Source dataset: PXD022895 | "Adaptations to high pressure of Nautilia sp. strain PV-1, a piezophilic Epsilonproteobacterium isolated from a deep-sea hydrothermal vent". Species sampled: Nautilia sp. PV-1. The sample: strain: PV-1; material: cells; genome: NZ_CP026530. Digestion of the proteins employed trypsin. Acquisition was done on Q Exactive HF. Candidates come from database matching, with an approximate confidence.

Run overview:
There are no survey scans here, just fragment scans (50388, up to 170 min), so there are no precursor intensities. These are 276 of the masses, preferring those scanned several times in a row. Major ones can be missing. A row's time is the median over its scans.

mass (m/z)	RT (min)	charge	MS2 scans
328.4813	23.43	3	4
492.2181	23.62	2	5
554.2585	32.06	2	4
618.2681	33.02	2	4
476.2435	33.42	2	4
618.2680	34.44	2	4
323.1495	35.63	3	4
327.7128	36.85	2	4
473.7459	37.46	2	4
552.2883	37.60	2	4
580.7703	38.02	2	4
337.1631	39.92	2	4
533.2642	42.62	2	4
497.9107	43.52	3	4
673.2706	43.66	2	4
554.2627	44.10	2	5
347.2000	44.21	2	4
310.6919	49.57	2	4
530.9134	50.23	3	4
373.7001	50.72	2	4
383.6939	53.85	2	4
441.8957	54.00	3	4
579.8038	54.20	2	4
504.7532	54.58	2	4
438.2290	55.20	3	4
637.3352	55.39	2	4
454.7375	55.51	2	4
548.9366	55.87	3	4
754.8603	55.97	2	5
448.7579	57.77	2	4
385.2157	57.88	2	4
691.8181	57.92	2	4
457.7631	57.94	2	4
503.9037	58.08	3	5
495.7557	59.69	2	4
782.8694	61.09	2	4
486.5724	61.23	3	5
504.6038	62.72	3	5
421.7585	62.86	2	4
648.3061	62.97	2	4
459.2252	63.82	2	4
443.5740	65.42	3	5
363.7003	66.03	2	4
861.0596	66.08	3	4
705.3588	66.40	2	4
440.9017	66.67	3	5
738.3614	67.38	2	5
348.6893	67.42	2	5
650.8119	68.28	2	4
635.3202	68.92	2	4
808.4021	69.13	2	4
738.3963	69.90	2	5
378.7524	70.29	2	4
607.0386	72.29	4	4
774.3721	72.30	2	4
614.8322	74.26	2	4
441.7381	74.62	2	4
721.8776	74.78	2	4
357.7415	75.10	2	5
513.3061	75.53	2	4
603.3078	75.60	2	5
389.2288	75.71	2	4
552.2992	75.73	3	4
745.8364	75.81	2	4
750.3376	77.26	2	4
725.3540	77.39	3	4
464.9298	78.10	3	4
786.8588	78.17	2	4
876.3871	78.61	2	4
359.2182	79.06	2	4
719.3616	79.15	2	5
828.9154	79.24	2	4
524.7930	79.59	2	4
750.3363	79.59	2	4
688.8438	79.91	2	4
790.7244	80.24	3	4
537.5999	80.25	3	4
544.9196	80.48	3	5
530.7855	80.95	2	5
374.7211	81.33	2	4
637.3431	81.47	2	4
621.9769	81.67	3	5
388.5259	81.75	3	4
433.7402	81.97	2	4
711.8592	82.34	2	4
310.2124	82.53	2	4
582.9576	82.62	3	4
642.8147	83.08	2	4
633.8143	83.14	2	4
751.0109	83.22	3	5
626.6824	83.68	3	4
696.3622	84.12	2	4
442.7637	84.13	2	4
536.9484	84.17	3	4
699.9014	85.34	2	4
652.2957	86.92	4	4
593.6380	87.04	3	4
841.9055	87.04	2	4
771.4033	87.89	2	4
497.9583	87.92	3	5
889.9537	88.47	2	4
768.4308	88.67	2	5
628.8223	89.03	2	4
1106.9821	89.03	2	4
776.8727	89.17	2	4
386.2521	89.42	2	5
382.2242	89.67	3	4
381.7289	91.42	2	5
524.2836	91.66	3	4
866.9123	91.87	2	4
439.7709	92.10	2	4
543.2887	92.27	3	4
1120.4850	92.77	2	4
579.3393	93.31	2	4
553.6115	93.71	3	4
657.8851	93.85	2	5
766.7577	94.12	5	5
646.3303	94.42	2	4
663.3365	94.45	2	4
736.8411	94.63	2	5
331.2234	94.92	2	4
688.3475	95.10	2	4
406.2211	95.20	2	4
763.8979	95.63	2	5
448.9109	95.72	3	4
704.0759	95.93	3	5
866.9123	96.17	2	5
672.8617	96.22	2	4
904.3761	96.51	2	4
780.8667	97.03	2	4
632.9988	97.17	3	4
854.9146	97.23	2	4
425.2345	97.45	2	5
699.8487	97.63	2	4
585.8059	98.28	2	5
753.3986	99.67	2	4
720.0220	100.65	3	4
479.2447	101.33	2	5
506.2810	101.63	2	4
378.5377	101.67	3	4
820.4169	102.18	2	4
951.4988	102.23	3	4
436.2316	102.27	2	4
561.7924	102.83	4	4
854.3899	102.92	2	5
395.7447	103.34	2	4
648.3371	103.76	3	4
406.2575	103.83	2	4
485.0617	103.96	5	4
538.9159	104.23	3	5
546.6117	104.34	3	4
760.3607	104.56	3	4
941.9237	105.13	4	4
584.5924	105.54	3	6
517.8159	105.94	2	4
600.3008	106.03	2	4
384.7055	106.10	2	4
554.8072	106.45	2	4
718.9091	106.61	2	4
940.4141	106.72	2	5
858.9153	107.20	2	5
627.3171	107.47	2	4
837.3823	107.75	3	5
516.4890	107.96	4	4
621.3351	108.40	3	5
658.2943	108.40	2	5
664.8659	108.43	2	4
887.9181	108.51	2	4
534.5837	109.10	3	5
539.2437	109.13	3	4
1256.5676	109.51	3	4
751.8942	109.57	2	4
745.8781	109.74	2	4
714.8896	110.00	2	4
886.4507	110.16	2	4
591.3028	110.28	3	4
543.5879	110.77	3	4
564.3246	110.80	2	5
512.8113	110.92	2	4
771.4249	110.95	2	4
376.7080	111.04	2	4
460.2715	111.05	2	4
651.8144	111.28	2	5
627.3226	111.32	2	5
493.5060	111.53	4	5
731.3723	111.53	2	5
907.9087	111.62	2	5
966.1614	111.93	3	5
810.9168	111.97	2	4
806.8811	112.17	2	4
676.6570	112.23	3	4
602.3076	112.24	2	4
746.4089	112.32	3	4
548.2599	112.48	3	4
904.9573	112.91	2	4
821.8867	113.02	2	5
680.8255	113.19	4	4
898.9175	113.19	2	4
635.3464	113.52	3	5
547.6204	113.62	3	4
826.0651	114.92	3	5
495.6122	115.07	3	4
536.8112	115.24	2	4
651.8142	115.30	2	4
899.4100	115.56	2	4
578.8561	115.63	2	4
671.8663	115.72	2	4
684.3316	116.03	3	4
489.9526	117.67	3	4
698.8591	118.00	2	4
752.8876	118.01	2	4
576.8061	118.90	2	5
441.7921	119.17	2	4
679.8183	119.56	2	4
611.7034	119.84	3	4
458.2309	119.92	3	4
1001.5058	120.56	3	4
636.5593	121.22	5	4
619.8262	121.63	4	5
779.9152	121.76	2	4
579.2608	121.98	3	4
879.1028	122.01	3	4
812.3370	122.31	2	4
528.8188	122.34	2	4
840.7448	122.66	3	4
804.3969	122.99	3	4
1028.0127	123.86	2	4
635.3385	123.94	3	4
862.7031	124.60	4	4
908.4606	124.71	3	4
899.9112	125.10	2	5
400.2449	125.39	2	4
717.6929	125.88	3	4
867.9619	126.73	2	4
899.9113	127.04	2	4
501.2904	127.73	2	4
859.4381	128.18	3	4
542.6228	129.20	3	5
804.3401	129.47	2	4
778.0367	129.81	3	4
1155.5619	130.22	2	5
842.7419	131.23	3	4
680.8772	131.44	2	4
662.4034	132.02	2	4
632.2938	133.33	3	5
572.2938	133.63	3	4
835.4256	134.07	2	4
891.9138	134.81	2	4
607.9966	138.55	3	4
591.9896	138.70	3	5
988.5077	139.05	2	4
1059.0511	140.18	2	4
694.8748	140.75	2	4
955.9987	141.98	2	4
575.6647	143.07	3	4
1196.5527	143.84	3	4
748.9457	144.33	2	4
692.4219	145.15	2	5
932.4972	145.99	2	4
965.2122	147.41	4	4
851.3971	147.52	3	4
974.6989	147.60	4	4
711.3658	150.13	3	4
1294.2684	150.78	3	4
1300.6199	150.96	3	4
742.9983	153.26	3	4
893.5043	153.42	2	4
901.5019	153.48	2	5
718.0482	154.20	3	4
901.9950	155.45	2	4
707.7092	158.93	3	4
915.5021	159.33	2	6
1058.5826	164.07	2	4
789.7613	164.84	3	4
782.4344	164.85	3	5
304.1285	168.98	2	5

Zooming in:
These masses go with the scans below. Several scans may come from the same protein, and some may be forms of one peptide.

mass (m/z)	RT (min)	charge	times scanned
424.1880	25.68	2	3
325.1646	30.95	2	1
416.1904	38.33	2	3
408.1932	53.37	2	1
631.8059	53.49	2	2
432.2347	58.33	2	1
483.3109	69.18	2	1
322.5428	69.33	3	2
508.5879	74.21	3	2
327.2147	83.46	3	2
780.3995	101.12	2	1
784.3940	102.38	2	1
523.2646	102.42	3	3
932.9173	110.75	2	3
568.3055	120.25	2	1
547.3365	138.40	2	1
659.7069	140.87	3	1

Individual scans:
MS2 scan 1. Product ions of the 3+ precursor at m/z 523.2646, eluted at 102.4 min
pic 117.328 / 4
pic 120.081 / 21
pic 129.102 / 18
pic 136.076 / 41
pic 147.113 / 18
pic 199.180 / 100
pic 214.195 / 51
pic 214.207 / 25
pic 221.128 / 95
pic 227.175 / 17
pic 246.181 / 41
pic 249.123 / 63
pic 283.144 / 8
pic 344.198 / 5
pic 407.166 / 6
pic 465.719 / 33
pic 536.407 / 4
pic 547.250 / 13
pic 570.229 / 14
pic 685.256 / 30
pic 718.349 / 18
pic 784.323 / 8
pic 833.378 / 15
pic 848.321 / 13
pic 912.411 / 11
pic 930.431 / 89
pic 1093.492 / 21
Labelled peaks:
  120.081 imm F
  129.102 y1-18
  136.076 imm Y
  147.113 y1
  199.180 a2
  221.128 internal TF-28
  227.175 b2
  246.181 y2
  249.123 internal TF
  407.166 internal PDGH
  465.719 y8(2+)
  547.250 y9(2+)
  570.229 internal PDGHY
  685.256 internal PDGHYD
  718.349 y6
  833.378 y7
  930.431 y8
  1093.492 y9
Candidate: IITFYPDGHYDVK, probability 99%
From: Membrane protein insertase YidC (yidC, B9L9D7, Nautilia profundicola)

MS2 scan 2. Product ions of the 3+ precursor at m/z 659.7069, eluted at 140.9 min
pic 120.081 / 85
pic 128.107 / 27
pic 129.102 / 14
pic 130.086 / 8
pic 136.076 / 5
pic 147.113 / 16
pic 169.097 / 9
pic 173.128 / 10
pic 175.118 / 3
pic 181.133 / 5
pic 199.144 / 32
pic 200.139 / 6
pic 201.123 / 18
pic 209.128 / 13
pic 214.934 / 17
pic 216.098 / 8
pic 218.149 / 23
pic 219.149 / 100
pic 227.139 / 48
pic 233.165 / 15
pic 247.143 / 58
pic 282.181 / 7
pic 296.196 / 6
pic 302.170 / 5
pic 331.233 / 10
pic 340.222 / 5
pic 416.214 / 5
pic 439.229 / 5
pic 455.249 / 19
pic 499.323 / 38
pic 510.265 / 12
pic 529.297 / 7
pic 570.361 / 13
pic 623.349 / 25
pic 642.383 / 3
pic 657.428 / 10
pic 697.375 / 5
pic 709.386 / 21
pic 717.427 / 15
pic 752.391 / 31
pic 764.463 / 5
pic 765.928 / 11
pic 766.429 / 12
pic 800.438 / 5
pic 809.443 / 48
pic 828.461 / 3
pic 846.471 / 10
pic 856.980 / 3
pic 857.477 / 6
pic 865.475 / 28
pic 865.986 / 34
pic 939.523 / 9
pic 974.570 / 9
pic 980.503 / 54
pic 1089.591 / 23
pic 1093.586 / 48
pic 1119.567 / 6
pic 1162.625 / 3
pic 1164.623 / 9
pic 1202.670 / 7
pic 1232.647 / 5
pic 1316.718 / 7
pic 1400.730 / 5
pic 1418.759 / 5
Labelled peaks:
  120.081 imm F
  129.102 y1-18
  130.086 y1-17
  147.113 y1
  169.097 internal AP
  200.139 y2-18
  201.123 y2-17
  216.098 internal TN
  218.149 y2
  219.149 a2
  247.143 b2
  282.181 internal PAL
  302.170 internal SLT
  331.233 y3
  416.214 internal SLTN
  499.323 y5
  570.361 y6
  709.386 y13(2+)
  717.427 y7
  765.928 y14(2+)
  766.429 y14(2+)+i
  800.438 y15-18(2+)
  809.443 y15(2+)
  828.461 y8-18
  846.471 y8
  856.980 y16-18(2+)
  857.477 y16-17(2+)
  865.986 y16(2+)
  939.523 y17(2+)
  974.570 y9
  1089.591 y10
  1202.670 y11
  1316.718 y12
  1400.730 y13-17
Candidate: VFISLTNIDKEFAPALAK, probability 99%
From: Carbamoyl phosphate synthase large chain (carB, B9L7I5, Nautilia profundicola)

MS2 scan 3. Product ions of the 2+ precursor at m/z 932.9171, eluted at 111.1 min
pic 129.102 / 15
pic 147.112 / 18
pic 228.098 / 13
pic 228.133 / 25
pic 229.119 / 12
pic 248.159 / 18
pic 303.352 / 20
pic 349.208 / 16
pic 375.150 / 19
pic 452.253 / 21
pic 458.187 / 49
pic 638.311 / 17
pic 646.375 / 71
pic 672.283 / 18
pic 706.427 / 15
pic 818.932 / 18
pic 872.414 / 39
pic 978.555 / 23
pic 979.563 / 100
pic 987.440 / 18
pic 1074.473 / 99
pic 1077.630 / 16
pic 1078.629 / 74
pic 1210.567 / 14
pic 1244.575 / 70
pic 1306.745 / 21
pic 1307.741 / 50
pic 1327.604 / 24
Labelled peaks:
  129.102 y1-18
  147.112 y1
  228.098 b3-18
  375.150 b4
  452.253 y4
  638.311 y6
  872.414 y8
  987.440 y9
  1074.473 y10
  1244.575 y12
Candidate: STGEVM[Oxidation]GISDSFGESFAK, probability 90%
From: Carbamoyl phosphate synthase large chain (carB, B9L7I5, Nautilia profundicola)

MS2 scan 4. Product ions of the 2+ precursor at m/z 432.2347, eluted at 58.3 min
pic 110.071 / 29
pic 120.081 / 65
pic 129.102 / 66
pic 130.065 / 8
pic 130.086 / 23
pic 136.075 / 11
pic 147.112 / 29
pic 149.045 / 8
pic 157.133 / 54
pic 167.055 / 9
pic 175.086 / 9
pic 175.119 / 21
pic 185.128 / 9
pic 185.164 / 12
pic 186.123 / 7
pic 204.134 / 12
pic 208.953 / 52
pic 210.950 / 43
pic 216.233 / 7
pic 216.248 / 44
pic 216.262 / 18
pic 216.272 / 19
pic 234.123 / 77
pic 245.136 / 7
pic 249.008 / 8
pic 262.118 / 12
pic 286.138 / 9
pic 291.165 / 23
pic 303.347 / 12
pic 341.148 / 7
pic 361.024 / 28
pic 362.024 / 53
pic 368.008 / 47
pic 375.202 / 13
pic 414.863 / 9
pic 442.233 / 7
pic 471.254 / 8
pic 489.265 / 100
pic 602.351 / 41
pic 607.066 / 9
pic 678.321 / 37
Labelled peaks:
  120.081 imm F
  129.102 y1-18
  130.086 y1-17
  147.112 y1
  186.123 y2-18
  204.134 y2
  234.123 a2
  245.136 y5(2+)
  262.118 b2
  286.138 internal PTS
  291.165 y3
  375.202 b3
  471.254 y5-18
  489.265 y5
  602.351 y6
Candidate: NFLPTSGK, probability 75%
From: Carbamoyl phosphate synthase large chain (carB, B9L7I5, Nautilia profundicola), if the peptide is right

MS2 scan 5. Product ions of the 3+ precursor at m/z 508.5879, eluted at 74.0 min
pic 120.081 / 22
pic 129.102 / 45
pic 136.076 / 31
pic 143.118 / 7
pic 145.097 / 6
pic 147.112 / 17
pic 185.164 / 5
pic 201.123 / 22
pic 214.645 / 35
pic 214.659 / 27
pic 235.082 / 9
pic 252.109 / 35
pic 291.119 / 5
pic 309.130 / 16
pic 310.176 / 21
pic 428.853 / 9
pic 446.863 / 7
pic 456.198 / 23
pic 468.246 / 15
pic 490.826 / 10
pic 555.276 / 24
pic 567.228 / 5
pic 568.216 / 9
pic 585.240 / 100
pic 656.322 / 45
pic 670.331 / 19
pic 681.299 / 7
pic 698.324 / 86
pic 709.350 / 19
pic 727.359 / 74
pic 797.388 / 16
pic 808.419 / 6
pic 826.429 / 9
Labelled peaks:
  120.081 imm F
  129.102 y1-18
  136.076 imm Y
  147.112 y1
  235.082 b2-17
  252.109 b2
  291.119 b3-18
  309.130 b3
  310.176 y2
  456.198 b4
  468.246 y4
  555.276 y5
  567.228 b5-18
  568.216 b5-17
  585.240 b5
  656.322 y6
  670.331 a6
  681.299 b6-17
  698.324 b6
  709.350 y7-18
  727.359 y7
  797.388 b7
  808.419 y8-18
  826.429 y8
Candidate: NHGFEIVATSGTYK, probability 99%
From: Carbamoyl phosphate synthase large chain (carB, B9L7I5, Nautilia profundicola)

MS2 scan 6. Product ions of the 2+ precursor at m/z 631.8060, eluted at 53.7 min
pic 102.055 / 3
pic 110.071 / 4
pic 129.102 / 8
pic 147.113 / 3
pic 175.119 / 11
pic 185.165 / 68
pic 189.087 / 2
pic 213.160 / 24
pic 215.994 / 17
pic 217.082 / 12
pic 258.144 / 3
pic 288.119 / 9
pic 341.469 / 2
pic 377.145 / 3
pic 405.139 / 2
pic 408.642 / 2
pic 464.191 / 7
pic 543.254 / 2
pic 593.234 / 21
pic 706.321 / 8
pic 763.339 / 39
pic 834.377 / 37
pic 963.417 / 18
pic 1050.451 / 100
Labelled peaks:
  102.055 imm E
  175.119 y1
  185.165 a2
  189.087 internal SE-28
  213.160 b2
  217.082 internal SE
  288.119 internal SEA
  464.191 y3
  593.234 y4
  706.321 y5
  763.339 y6
  834.377 y7
  963.417 y8
  1050.451 y9
Candidate: VISEAGIEC[Carbamidomethyl]ER, probability 99%
From: Carbamoyl phosphate synthase large chain (carB, B9L7I5, Nautilia profundicola)

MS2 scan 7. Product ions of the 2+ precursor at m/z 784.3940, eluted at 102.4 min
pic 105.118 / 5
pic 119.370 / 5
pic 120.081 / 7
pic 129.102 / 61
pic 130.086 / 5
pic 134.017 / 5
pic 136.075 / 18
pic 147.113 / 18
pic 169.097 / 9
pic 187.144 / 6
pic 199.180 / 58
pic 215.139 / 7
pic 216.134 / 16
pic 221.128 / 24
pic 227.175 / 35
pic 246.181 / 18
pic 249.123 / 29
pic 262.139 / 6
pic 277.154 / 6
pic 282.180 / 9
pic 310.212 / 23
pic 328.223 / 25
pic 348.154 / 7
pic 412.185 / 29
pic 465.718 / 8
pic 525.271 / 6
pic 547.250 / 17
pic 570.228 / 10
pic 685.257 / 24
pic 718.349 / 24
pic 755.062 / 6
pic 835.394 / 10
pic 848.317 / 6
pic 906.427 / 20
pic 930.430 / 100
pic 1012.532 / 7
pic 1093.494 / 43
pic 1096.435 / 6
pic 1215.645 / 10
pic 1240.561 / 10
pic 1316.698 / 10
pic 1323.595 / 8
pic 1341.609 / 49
Same neutral mass as scan 1, at another charge and at about the same time. Shared peaks include scan 1's b2, y1, y2, y6, y8, y8(2+), y9 and y9(2+).
Labelled peaks:
  120.081 imm F
  129.102 y1-18
  130.086 y1-17
  136.075 imm Y
  147.113 y1
  187.144 internal IT-28
  199.180 a2
  215.139 internal IT
  221.128 internal TF-28
  227.175 b2
  246.181 y2
  249.123 internal TF
  310.212 b3-18
  328.223 b3
  412.185 internal TFY
  465.718 y8(2+)
  525.271 internal ITFY
  547.250 y9(2+)
  570.228 internal PDGHY
  685.257 internal PDGHYD
  718.349 y6
  930.430 y8
  1093.494 y9
  1240.561 y10
  1323.595 y11-18
  1341.609 y11
Candidate: IITFYPDGHYDVK, probability 99%
From: Membrane protein insertase YidC (yidC, B9L9D7, Nautilia profundicola)

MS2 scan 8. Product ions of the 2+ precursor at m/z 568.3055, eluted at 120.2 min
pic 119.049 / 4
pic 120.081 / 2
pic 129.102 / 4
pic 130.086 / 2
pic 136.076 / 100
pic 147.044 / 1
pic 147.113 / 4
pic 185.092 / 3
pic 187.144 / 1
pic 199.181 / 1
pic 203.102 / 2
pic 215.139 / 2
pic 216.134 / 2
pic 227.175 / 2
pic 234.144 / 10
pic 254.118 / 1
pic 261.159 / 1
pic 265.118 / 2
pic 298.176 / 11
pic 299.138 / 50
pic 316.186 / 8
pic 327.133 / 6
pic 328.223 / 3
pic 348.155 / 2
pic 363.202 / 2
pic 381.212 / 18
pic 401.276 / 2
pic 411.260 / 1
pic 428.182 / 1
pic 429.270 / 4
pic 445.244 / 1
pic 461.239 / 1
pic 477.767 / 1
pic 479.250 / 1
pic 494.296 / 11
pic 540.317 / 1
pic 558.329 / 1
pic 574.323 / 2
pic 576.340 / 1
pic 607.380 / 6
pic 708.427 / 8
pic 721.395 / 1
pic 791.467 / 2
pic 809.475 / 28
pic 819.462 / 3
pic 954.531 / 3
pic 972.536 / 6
Labelled peaks:
  120.081 imm F
  129.102 y1-18
  130.086 y1-17
  136.076 imm Y
  147.113 y1
  185.092 internal TT-18
  187.144 internal TL-28
  199.181 internal LL-28
  203.102 internal TT
  215.139 internal TL
  216.134 y2-18
  227.175 internal LL
  234.144 y2
  261.159 internal LF
  265.118 internal YT
  298.176 internal TTL-18
  299.138 a2
  316.186 internal TTL
  327.133 b2
  328.223 internal TLL
  363.202 y3-18
  381.212 y3
  428.182 b3
  429.270 internal TTLL
  477.767 y8-18(2+)
  479.250 internal YTTL
  494.296 y4
  607.380 y5
  708.427 y6
  791.467 y7-18
  809.475 y7
  954.531 y8-18
  972.536 y8
Candidate: YYTTLLFSK, probability 99%
From: Membrane protein insertase YidC (yidC, B9L9D7, Nautilia profundicola)

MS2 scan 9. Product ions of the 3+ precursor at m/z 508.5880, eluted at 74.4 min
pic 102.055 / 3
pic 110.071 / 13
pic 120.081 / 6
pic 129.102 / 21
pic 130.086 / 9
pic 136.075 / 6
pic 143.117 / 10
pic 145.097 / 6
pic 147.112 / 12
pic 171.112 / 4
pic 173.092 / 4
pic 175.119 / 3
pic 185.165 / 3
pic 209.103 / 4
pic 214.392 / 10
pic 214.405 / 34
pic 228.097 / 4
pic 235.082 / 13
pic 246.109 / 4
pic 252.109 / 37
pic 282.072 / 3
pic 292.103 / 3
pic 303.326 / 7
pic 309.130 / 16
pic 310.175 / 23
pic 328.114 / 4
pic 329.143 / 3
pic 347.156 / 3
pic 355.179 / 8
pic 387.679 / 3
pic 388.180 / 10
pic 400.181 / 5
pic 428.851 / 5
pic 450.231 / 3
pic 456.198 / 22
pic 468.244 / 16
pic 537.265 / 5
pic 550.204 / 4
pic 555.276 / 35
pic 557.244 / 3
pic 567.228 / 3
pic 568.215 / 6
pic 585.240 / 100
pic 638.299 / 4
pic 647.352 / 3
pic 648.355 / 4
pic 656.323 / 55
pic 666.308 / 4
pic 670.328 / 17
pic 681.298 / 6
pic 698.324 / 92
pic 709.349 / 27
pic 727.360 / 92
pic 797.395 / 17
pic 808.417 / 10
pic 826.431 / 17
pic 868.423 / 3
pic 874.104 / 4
Same precursor as scan 5 and at about the same time. The peaks in common include that scan's b7, y1, y2, y4, y5, y6, y7 and y8.
Labelled peaks:
  102.055 imm E
  110.071 imm H
  120.081 imm F
  129.102 y1-18
  130.086 y1-17
  136.075 imm Y
  143.117 internal VA-28
  145.097 internal AT-28
  147.112 y1
  171.112 internal VA
  173.092 internal AT
  228.097 internal TSG-18
  235.082 b2-17
  246.109 internal TSG
  252.109 b2
  292.103 b3-17
  309.130 b3
  310.175 y2
  347.156 internal TSGT
  355.179 y7-18(2+)
  450.231 y4-18
  456.198 b4
  468.244 y4
  537.265 y5-18
  555.276 y5
  557.244 a5
  567.228 b5-18
  568.215 b5-17
  585.240 b5
  656.323 y6
  670.328 a6
  681.298 b6-17
  698.324 b6
  709.349 y7-18
  727.360 y7
  797.395 b7
  808.417 y8-18
  826.431 y8
  868.423 b8
Candidate: NHGFEIVATSGTYK, probability 99%
From: Carbamoyl phosphate synthase large chain (carB, B9L7I5, Nautilia profundicola)

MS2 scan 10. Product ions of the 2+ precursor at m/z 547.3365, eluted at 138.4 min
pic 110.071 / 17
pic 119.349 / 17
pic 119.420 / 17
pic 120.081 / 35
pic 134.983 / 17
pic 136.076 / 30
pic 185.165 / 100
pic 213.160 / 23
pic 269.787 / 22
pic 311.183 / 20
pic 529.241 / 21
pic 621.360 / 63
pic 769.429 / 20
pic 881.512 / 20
Labelled peaks:
  120.081 imm F
  136.076 imm Y
  185.165 a2
  213.160 b2
  311.183 y5(2+)
  621.360 y5
  881.512 y7
Candidate: LVLFPLTYK, probability 50%
From: Membrane protein insertase YidC (yidC, B9L9D7, Nautilia profundicola), if the peptide is right

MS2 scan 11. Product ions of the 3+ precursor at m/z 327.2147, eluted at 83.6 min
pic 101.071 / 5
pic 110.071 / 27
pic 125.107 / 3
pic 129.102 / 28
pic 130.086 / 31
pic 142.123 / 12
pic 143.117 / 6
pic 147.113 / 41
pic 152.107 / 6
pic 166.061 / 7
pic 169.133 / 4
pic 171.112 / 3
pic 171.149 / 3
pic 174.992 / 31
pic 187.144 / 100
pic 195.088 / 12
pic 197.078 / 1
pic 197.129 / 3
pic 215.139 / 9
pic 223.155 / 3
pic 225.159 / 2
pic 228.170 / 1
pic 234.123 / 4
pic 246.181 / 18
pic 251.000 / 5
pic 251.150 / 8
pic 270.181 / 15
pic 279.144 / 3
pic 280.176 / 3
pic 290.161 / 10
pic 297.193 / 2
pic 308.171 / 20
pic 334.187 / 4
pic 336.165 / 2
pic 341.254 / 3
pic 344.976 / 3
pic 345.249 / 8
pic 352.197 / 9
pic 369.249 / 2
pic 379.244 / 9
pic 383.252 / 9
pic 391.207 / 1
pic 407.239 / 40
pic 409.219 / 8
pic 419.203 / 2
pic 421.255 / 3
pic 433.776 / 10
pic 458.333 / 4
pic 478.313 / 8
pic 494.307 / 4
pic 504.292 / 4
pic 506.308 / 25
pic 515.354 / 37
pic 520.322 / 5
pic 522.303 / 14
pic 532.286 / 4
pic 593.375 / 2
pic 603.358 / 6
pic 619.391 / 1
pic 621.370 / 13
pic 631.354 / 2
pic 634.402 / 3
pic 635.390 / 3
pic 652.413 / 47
Labelled peaks:
  110.071 imm H
  129.102 y1-18
  130.086 y1-17
  143.117 internal GL-28
  147.113 y1
  171.112 internal GL
  187.144 a2
  195.088 internal HG
  197.129 b2-18
  215.139 b2
  223.155 internal IH-28
  228.170 y2-18
  246.181 y2
  251.150 internal IH
  270.181 internal GLV
  308.171 internal IHG
  334.187 internal TIH-18
  345.249 y3
  352.197 internal TIH
  369.249 internal GLVV
  383.252 y7(2+)
  407.239 internal HGLV
  409.219 internal TIHG
  421.255 internal IHGL
  433.776 y8(2+)
  458.333 y4
  494.307 a5
  504.292 b5-18
  515.354 y5
  522.303 b5
  635.390 b6
  652.413 y6
Candidate: LTIHGLVVK, probability 99%
From: Membrane protein insertase YidC (yidC, B9L9D7, Nautilia profundicola)

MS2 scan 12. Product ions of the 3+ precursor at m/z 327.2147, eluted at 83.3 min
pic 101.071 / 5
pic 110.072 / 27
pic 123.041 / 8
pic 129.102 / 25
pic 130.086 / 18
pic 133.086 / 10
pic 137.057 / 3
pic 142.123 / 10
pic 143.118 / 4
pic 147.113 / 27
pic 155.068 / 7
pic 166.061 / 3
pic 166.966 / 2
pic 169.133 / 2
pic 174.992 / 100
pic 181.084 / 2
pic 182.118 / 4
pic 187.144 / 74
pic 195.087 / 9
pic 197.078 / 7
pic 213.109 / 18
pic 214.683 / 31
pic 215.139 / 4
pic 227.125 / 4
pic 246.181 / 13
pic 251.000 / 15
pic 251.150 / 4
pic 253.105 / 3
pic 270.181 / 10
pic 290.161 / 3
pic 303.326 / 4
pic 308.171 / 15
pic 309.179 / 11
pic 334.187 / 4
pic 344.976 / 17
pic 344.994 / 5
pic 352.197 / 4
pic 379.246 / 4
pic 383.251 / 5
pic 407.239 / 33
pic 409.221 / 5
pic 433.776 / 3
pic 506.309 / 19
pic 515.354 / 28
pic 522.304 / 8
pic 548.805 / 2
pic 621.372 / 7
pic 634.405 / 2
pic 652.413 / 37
Same precursor as scan 11 and at about the same time. Shared peaks include scan 11's b2, b5, y1, y2, y5, y6, y7(2+) and y8(2+).
Labelled peaks:
  110.072 imm H
  129.102 y1-18
  130.086 y1-17
  147.113 y1
  187.144 a2
  215.139 b2
  246.181 y2
  270.181 internal GLV
  308.171 internal IHG
  334.187 internal TIH-18
  352.197 internal TIH
  383.251 y7(2+)
  407.239 internal HGLV
  409.221 internal TIHG
  433.776 y8(2+)
  515.354 y5
  522.304 b5
  652.413 y6
Candidate: LTIHGLVVK, probability 99%
From: Membrane protein insertase YidC (yidC, B9L9D7, Nautilia profundicola)

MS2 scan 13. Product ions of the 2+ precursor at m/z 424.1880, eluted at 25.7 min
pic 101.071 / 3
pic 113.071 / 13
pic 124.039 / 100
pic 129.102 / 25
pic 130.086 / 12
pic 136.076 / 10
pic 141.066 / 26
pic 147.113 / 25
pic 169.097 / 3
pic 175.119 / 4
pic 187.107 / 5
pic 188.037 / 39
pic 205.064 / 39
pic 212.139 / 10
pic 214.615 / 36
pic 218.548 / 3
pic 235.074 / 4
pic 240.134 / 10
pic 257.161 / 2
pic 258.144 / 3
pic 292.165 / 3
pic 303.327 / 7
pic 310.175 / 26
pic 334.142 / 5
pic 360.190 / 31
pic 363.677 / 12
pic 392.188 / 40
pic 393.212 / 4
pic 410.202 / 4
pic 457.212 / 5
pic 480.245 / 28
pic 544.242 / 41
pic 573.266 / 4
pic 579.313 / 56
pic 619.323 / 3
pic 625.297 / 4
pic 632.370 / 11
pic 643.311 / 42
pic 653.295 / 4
Labelled peaks:
  129.102 y1-18
  130.086 y1-17
  136.076 imm Y
  141.066 b2-64
  147.113 y1
  205.064 b2
  240.134 b3-64
  292.165 y2-18
  310.175 y2
  334.142 internal M[Oxidation]VS
  392.188 p-64(2+)
  393.212 y3-64
  457.212 y3
  480.245 y4-64
  544.242 y4
  579.313 y5-64
  625.297 y5-18
  643.311 y5
Candidate: GM[Oxidation]VSM[Oxidation]YK, probability 99%
From: Membrane protein insertase YidC (yidC, B9L9D7, Nautilia profundicola)

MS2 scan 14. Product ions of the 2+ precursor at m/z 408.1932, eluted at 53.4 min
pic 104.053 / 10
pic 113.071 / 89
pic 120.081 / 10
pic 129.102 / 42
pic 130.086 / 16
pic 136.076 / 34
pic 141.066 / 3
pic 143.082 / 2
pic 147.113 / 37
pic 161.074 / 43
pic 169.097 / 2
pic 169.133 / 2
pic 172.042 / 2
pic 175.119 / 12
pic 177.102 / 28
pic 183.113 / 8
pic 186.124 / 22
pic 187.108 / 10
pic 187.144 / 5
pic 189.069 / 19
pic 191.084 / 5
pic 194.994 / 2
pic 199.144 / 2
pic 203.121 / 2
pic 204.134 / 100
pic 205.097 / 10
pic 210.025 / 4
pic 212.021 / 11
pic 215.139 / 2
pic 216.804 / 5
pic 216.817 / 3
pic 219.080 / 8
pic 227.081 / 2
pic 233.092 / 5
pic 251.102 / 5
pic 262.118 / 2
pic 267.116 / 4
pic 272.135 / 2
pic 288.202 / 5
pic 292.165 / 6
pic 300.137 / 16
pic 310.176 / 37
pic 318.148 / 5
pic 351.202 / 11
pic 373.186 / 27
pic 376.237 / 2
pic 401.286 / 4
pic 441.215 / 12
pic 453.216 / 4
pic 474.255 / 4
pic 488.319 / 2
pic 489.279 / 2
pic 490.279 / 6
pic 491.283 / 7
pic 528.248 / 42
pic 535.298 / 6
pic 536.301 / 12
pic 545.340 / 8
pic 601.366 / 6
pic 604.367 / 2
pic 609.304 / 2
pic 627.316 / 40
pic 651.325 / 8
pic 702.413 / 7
Labelled peaks:
  104.053 imm M
  129.102 y1-18
  130.086 y1-17
  136.076 imm Y
  147.113 y1
  161.074 a2
  189.069 b2
  292.165 y2-18
  300.137 internal MVS-18
  310.176 y2
  318.148 internal MVS
  441.215 y3
  528.248 y4
  609.304 y5-18
  627.316 y5
Candidate: GMVSMYK, probability 98%
From: Membrane protein insertase YidC (yidC, B9L9D7, Nautilia profundicola)

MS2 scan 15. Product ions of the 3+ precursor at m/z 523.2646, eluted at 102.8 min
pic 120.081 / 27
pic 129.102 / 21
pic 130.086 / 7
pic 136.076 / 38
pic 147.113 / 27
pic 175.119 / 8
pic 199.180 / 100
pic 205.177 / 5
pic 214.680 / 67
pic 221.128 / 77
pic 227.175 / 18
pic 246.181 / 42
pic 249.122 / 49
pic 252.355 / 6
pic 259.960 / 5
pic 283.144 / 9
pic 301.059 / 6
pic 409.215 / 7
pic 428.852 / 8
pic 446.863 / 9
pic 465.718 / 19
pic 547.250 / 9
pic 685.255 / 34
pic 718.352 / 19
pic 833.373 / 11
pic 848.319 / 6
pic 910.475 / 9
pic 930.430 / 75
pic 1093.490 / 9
Same precursor as scan 1 and at about the same time. Shared peaks include that scan's y1, y2, y6, y7, y8, y8(2+), y9 and y9(2+).
Labelled peaks:
  120.081 imm F
  129.102 y1-18
  130.086 y1-17
  136.076 imm Y
  147.113 y1
  199.180 a2
  221.128 internal TF-28
  227.175 b2
  246.181 y2
  249.122 internal TF
  465.718 y8(2+)
  547.250 y9(2+)
  685.255 internal PDGHYD
  718.352 y6
  833.373 y7
  930.430 y8
  1093.490 y9
Candidate: IITFYPDGHYDVK, probability 99%
From: Membrane protein insertase YidC (yidC, B9L9D7, Nautilia profundicola)

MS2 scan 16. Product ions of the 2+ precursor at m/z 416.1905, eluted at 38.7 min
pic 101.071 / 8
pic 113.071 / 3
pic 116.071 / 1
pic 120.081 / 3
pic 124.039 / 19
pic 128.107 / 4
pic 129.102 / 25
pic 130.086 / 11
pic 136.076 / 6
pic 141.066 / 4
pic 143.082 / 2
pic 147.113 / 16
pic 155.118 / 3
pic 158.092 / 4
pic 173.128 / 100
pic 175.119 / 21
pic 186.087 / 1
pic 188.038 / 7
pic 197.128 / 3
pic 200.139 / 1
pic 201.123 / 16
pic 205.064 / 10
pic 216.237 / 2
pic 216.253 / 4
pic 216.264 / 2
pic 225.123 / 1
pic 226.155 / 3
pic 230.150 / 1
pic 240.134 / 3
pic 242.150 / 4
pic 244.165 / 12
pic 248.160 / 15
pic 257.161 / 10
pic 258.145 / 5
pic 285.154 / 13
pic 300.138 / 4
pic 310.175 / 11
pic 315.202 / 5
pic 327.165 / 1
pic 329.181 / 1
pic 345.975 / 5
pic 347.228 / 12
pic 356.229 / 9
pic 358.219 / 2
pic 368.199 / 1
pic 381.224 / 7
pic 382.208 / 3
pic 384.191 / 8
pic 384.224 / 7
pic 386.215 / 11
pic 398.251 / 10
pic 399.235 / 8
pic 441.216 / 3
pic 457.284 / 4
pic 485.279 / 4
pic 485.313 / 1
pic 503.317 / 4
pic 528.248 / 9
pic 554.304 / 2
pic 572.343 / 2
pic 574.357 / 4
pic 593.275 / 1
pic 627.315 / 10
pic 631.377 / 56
Relative to scan 13, this peptide measures about 16.00 Da lighter. Shared peaks include that scan's b2, y1 and y2. Shifted by that mass: scan 13's y3 to 441.216, y4 to 528.248, y5 to 627.315.
Labelled peaks:
  129.102 y1-18
  130.086 y1-17
  136.076 imm Y
  141.066 b2-64
  147.113 y1
  205.064 b2
  240.134 b3-64
  310.175 y2
  327.165 b4-64
  384.191 p-64(2+)
  441.216 y3
  528.248 y4
  627.315 y5
Candidate: GM[Oxidation]VSMYK, probability 90%
From: Membrane protein insertase YidC (yidC, B9L9D7, Nautilia profundicola)
Another precursor seems to contribute: TVGAGVVTK [z=2] - b2 201.123, y2 248.160, b3 258.145, b4 329.181, y3 347.228, y5 503.317, y6 574.357, y7 631.377

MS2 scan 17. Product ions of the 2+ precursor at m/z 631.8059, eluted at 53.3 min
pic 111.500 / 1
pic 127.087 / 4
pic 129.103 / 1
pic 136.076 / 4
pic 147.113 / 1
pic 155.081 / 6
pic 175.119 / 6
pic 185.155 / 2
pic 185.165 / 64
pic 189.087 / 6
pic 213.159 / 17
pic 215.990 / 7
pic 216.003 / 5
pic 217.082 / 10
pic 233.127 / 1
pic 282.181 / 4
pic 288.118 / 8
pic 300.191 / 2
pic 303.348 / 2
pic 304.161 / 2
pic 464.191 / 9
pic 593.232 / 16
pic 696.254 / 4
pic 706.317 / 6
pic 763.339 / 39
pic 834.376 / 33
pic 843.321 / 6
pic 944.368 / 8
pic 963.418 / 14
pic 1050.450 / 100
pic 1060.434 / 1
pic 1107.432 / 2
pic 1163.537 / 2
The same precursor as scan 6 and at about the same time. Recurring here: that scan's y1, y3, y4, y5, y6, y7, y8 and y9.
Labelled peaks:
  175.119 y1
  185.165 a2
  189.087 internal SE-28
  213.159 b2
  217.082 internal SE
  282.181 b3-18
  288.118 internal SEA
  300.191 b3
  304.161 y2
  464.191 y3
  593.232 y4
  706.317 y5
  763.339 y6
  834.376 y7
  963.418 y8
  1050.450 y9
  1163.537 y10
Candidate: VISEAGIEC[Carbamidomethyl]ER, probability 99%
From: Carbamoyl phosphate synthase large chain (carB, B9L7I5, Nautilia profundicola)

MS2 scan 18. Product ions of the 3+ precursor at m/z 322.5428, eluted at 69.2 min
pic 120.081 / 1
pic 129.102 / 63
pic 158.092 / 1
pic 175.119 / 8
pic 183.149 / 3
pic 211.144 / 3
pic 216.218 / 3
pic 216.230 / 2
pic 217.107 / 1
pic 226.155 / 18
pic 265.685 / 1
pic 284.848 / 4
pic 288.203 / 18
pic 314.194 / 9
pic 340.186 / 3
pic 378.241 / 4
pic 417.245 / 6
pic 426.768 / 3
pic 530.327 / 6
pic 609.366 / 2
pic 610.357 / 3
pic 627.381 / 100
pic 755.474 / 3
Labelled peaks:
  158.092 y1-17
  175.119 y1
  183.149 a2
  211.144 b2
  226.155 internal PK
  284.848 y7(3+)
  288.203 y2
  314.194 y5(2+)
  340.186 internal PLE
  378.241 y6(2+)
  417.245 y3
  426.768 y7(2+)
  530.327 y4
  609.366 y5-18
  610.357 y5-17
  627.381 y5
  755.474 y6
Candidate: LPKPLEIR, probability 99%
From: Membrane protein insertase YidC (yidC, B9L9D7, Nautilia profundicola)

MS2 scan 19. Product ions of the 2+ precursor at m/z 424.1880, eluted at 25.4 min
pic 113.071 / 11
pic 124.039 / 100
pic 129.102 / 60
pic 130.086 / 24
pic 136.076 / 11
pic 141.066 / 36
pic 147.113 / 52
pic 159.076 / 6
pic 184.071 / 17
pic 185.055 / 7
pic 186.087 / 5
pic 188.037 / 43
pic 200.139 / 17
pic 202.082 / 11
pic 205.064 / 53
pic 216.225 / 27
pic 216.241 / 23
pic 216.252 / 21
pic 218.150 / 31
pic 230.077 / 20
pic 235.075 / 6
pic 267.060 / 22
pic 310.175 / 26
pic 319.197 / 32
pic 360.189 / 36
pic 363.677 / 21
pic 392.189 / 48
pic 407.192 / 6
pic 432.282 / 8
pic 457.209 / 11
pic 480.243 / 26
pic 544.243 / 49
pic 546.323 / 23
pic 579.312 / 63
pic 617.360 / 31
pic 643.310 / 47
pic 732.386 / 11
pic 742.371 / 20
Same precursor as scan 13 and at about the same time. The peaks in common include scan 13's b2, y1, y2, y3, y4 and y5.
Labelled peaks:
  129.102 y1-18
  130.086 y1-17
  136.076 imm Y
  141.066 b2-64
  147.113 y1
  205.064 b2
  310.175 y2
  392.189 p-64(2+)
  457.209 y3
  480.243 y4-64
  544.243 y4
  579.312 y5-64
  643.310 y5
Candidate: GM[Oxidation]VSM[Oxidation]YK, probability 99%
From: Membrane protein insertase YidC (yidC, B9L9D7, Nautilia profundicola)

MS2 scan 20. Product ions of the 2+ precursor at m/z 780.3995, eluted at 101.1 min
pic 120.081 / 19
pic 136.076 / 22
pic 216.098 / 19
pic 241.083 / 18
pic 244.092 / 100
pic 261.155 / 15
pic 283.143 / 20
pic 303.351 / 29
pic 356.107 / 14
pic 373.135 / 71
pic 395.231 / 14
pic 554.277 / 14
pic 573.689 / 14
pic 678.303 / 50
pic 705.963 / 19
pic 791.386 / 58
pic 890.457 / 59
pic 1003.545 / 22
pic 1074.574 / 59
Labelled peaks:
  216.098 a2
  244.092 b2
  261.155 y2
  356.107 b3-17
  373.135 b3
  678.303 y6
  791.386 y7
  890.457 y8
  1003.545 y9
  1074.574 y10
Candidate: NEEIALVINTSDNK, probability 99%
From: Carbamoyl phosphate synthase large chain (carB, B9L7I5, Nautilia profundicola)

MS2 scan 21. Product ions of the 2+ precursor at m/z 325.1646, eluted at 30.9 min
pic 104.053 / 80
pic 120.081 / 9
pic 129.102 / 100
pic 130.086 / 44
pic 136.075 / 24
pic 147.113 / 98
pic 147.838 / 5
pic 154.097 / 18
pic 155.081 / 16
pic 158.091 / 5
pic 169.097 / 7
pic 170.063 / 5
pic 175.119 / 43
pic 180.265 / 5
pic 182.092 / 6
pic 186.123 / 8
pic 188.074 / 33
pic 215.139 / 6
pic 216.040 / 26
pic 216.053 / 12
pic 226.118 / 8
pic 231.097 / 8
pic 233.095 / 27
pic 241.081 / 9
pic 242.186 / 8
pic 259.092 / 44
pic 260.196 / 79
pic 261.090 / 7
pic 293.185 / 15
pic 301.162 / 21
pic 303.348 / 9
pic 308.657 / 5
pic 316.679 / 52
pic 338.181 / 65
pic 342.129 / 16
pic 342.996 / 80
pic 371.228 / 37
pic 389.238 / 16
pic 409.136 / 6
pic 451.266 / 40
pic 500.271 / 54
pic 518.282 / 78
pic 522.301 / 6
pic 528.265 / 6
Labelled peaks: none made
Candidate: unknown

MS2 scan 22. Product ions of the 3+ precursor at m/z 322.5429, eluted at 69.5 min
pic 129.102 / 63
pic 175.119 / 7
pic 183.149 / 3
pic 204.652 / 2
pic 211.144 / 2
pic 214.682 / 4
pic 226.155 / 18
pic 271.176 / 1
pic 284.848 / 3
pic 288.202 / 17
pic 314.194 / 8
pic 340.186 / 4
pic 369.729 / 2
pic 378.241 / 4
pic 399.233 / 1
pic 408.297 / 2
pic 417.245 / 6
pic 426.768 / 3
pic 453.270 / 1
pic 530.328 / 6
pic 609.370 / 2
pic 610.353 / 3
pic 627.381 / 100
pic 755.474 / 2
Same precursor as scan 18 and at about the same time. The peaks in common include that scan's y3, y4, y5, y5(2+), y6, y6(2+), y7(2+) and y7(3+).
Labelled peaks:
  175.119 y1
  183.149 a2
  211.144 b2
  226.155 internal PK
  271.176 y2-17
  284.848 y7(3+)
  288.202 y2
  314.194 y5(2+)
  340.186 internal PLE
  369.729 y6-17(2+)
  378.241 y6(2+)
  399.233 y3-18
  417.245 y3
  426.768 y7(2+)
  453.270 internal PLEI
  530.328 y4
  609.370 y5-18
  610.353 y5-17
  627.381 y5
  755.474 y6
Candidate: LPKPLEIR, probability 99%
From: Membrane protein insertase YidC (yidC, B9L9D7, Nautilia profundicola)

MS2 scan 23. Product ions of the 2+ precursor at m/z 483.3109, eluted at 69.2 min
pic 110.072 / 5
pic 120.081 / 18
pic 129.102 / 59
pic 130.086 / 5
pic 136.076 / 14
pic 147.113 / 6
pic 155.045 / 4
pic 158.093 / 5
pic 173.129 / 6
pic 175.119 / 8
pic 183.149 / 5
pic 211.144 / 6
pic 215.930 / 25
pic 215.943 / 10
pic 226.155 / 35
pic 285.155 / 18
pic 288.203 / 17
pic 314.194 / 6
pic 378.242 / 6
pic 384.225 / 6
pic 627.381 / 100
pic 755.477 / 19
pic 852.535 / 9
Same neutral mass as scan 22, at another charge and at about the same time. Shared peaks include that scan's b2, y1, y2, y5, y5(2+), y6 and y6(2+).
Labelled peaks:
  158.093 y1-17
  175.119 y1
  183.149 a2
  211.144 b2
  226.155 internal PK
  288.203 y2
  314.194 y5(2+)
  378.242 y6(2+)
  627.381 y5
  755.477 y6
  852.535 y7
Candidate: LPKPLEIR, probability 99%
From: Membrane protein insertase YidC (yidC, B9L9D7, Nautilia profundicola)

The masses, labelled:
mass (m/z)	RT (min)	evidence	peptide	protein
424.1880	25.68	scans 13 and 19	GM[Oxidation]VSM[Oxidation]YK	yidC
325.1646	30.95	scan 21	unknown	-
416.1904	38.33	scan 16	GM[Oxidation]VSMYK	yidC
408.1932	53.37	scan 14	GMVSMYK	yidC
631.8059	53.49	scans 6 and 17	VISEAGIEC[Carbamidomethyl]ER	carB
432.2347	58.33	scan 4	NFLPTSGK (uncertain)	carB, if the peptide is right
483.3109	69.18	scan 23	LPKPLEIR	yidC
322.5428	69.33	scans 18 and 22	LPKPLEIR	yidC
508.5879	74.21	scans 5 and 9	NHGFEIVATSGTYK	carB
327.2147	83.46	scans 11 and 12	LTIHGLVVK	yidC
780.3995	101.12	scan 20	NEEIALVINTSDNK	carB
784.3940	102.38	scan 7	IITFYPDGHYDVK	yidC
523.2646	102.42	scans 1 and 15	IITFYPDGHYDVK	yidC
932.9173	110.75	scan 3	STGEVM[Oxidation]GISDSFGESFAK	carB
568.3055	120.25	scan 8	YYTTLLFSK	yidC
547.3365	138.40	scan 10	LVLFPLTYK (uncertain)	yidC, if the peptide is right
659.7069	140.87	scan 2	VFISLTNIDKEFAPALAK	carB

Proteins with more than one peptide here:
- Scans 1, 7, 8, 11, 12, 13, 14, 15, 16, 18, 19, 22 and 23: 5 peptides of Membrane protein insertase YidC (yidC, B9L9D7, Nautilia profundicola). These scans cover residues 115-122, 168-180, 204-212, 243-251 and 349-355 of its 513 residues. Scan 10 may belong here too.
- Scans 2, 3, 5, 6, 9, 17 and 20: 5 peptides of Carbamoyl phosphate synthase large chain (carB, B9L7I5, Nautilia profundicola). These scans cover residues 930-947, 962-979, 983-1007 and 1024-1037 of its 1090 residues. Scan 4 may belong here too.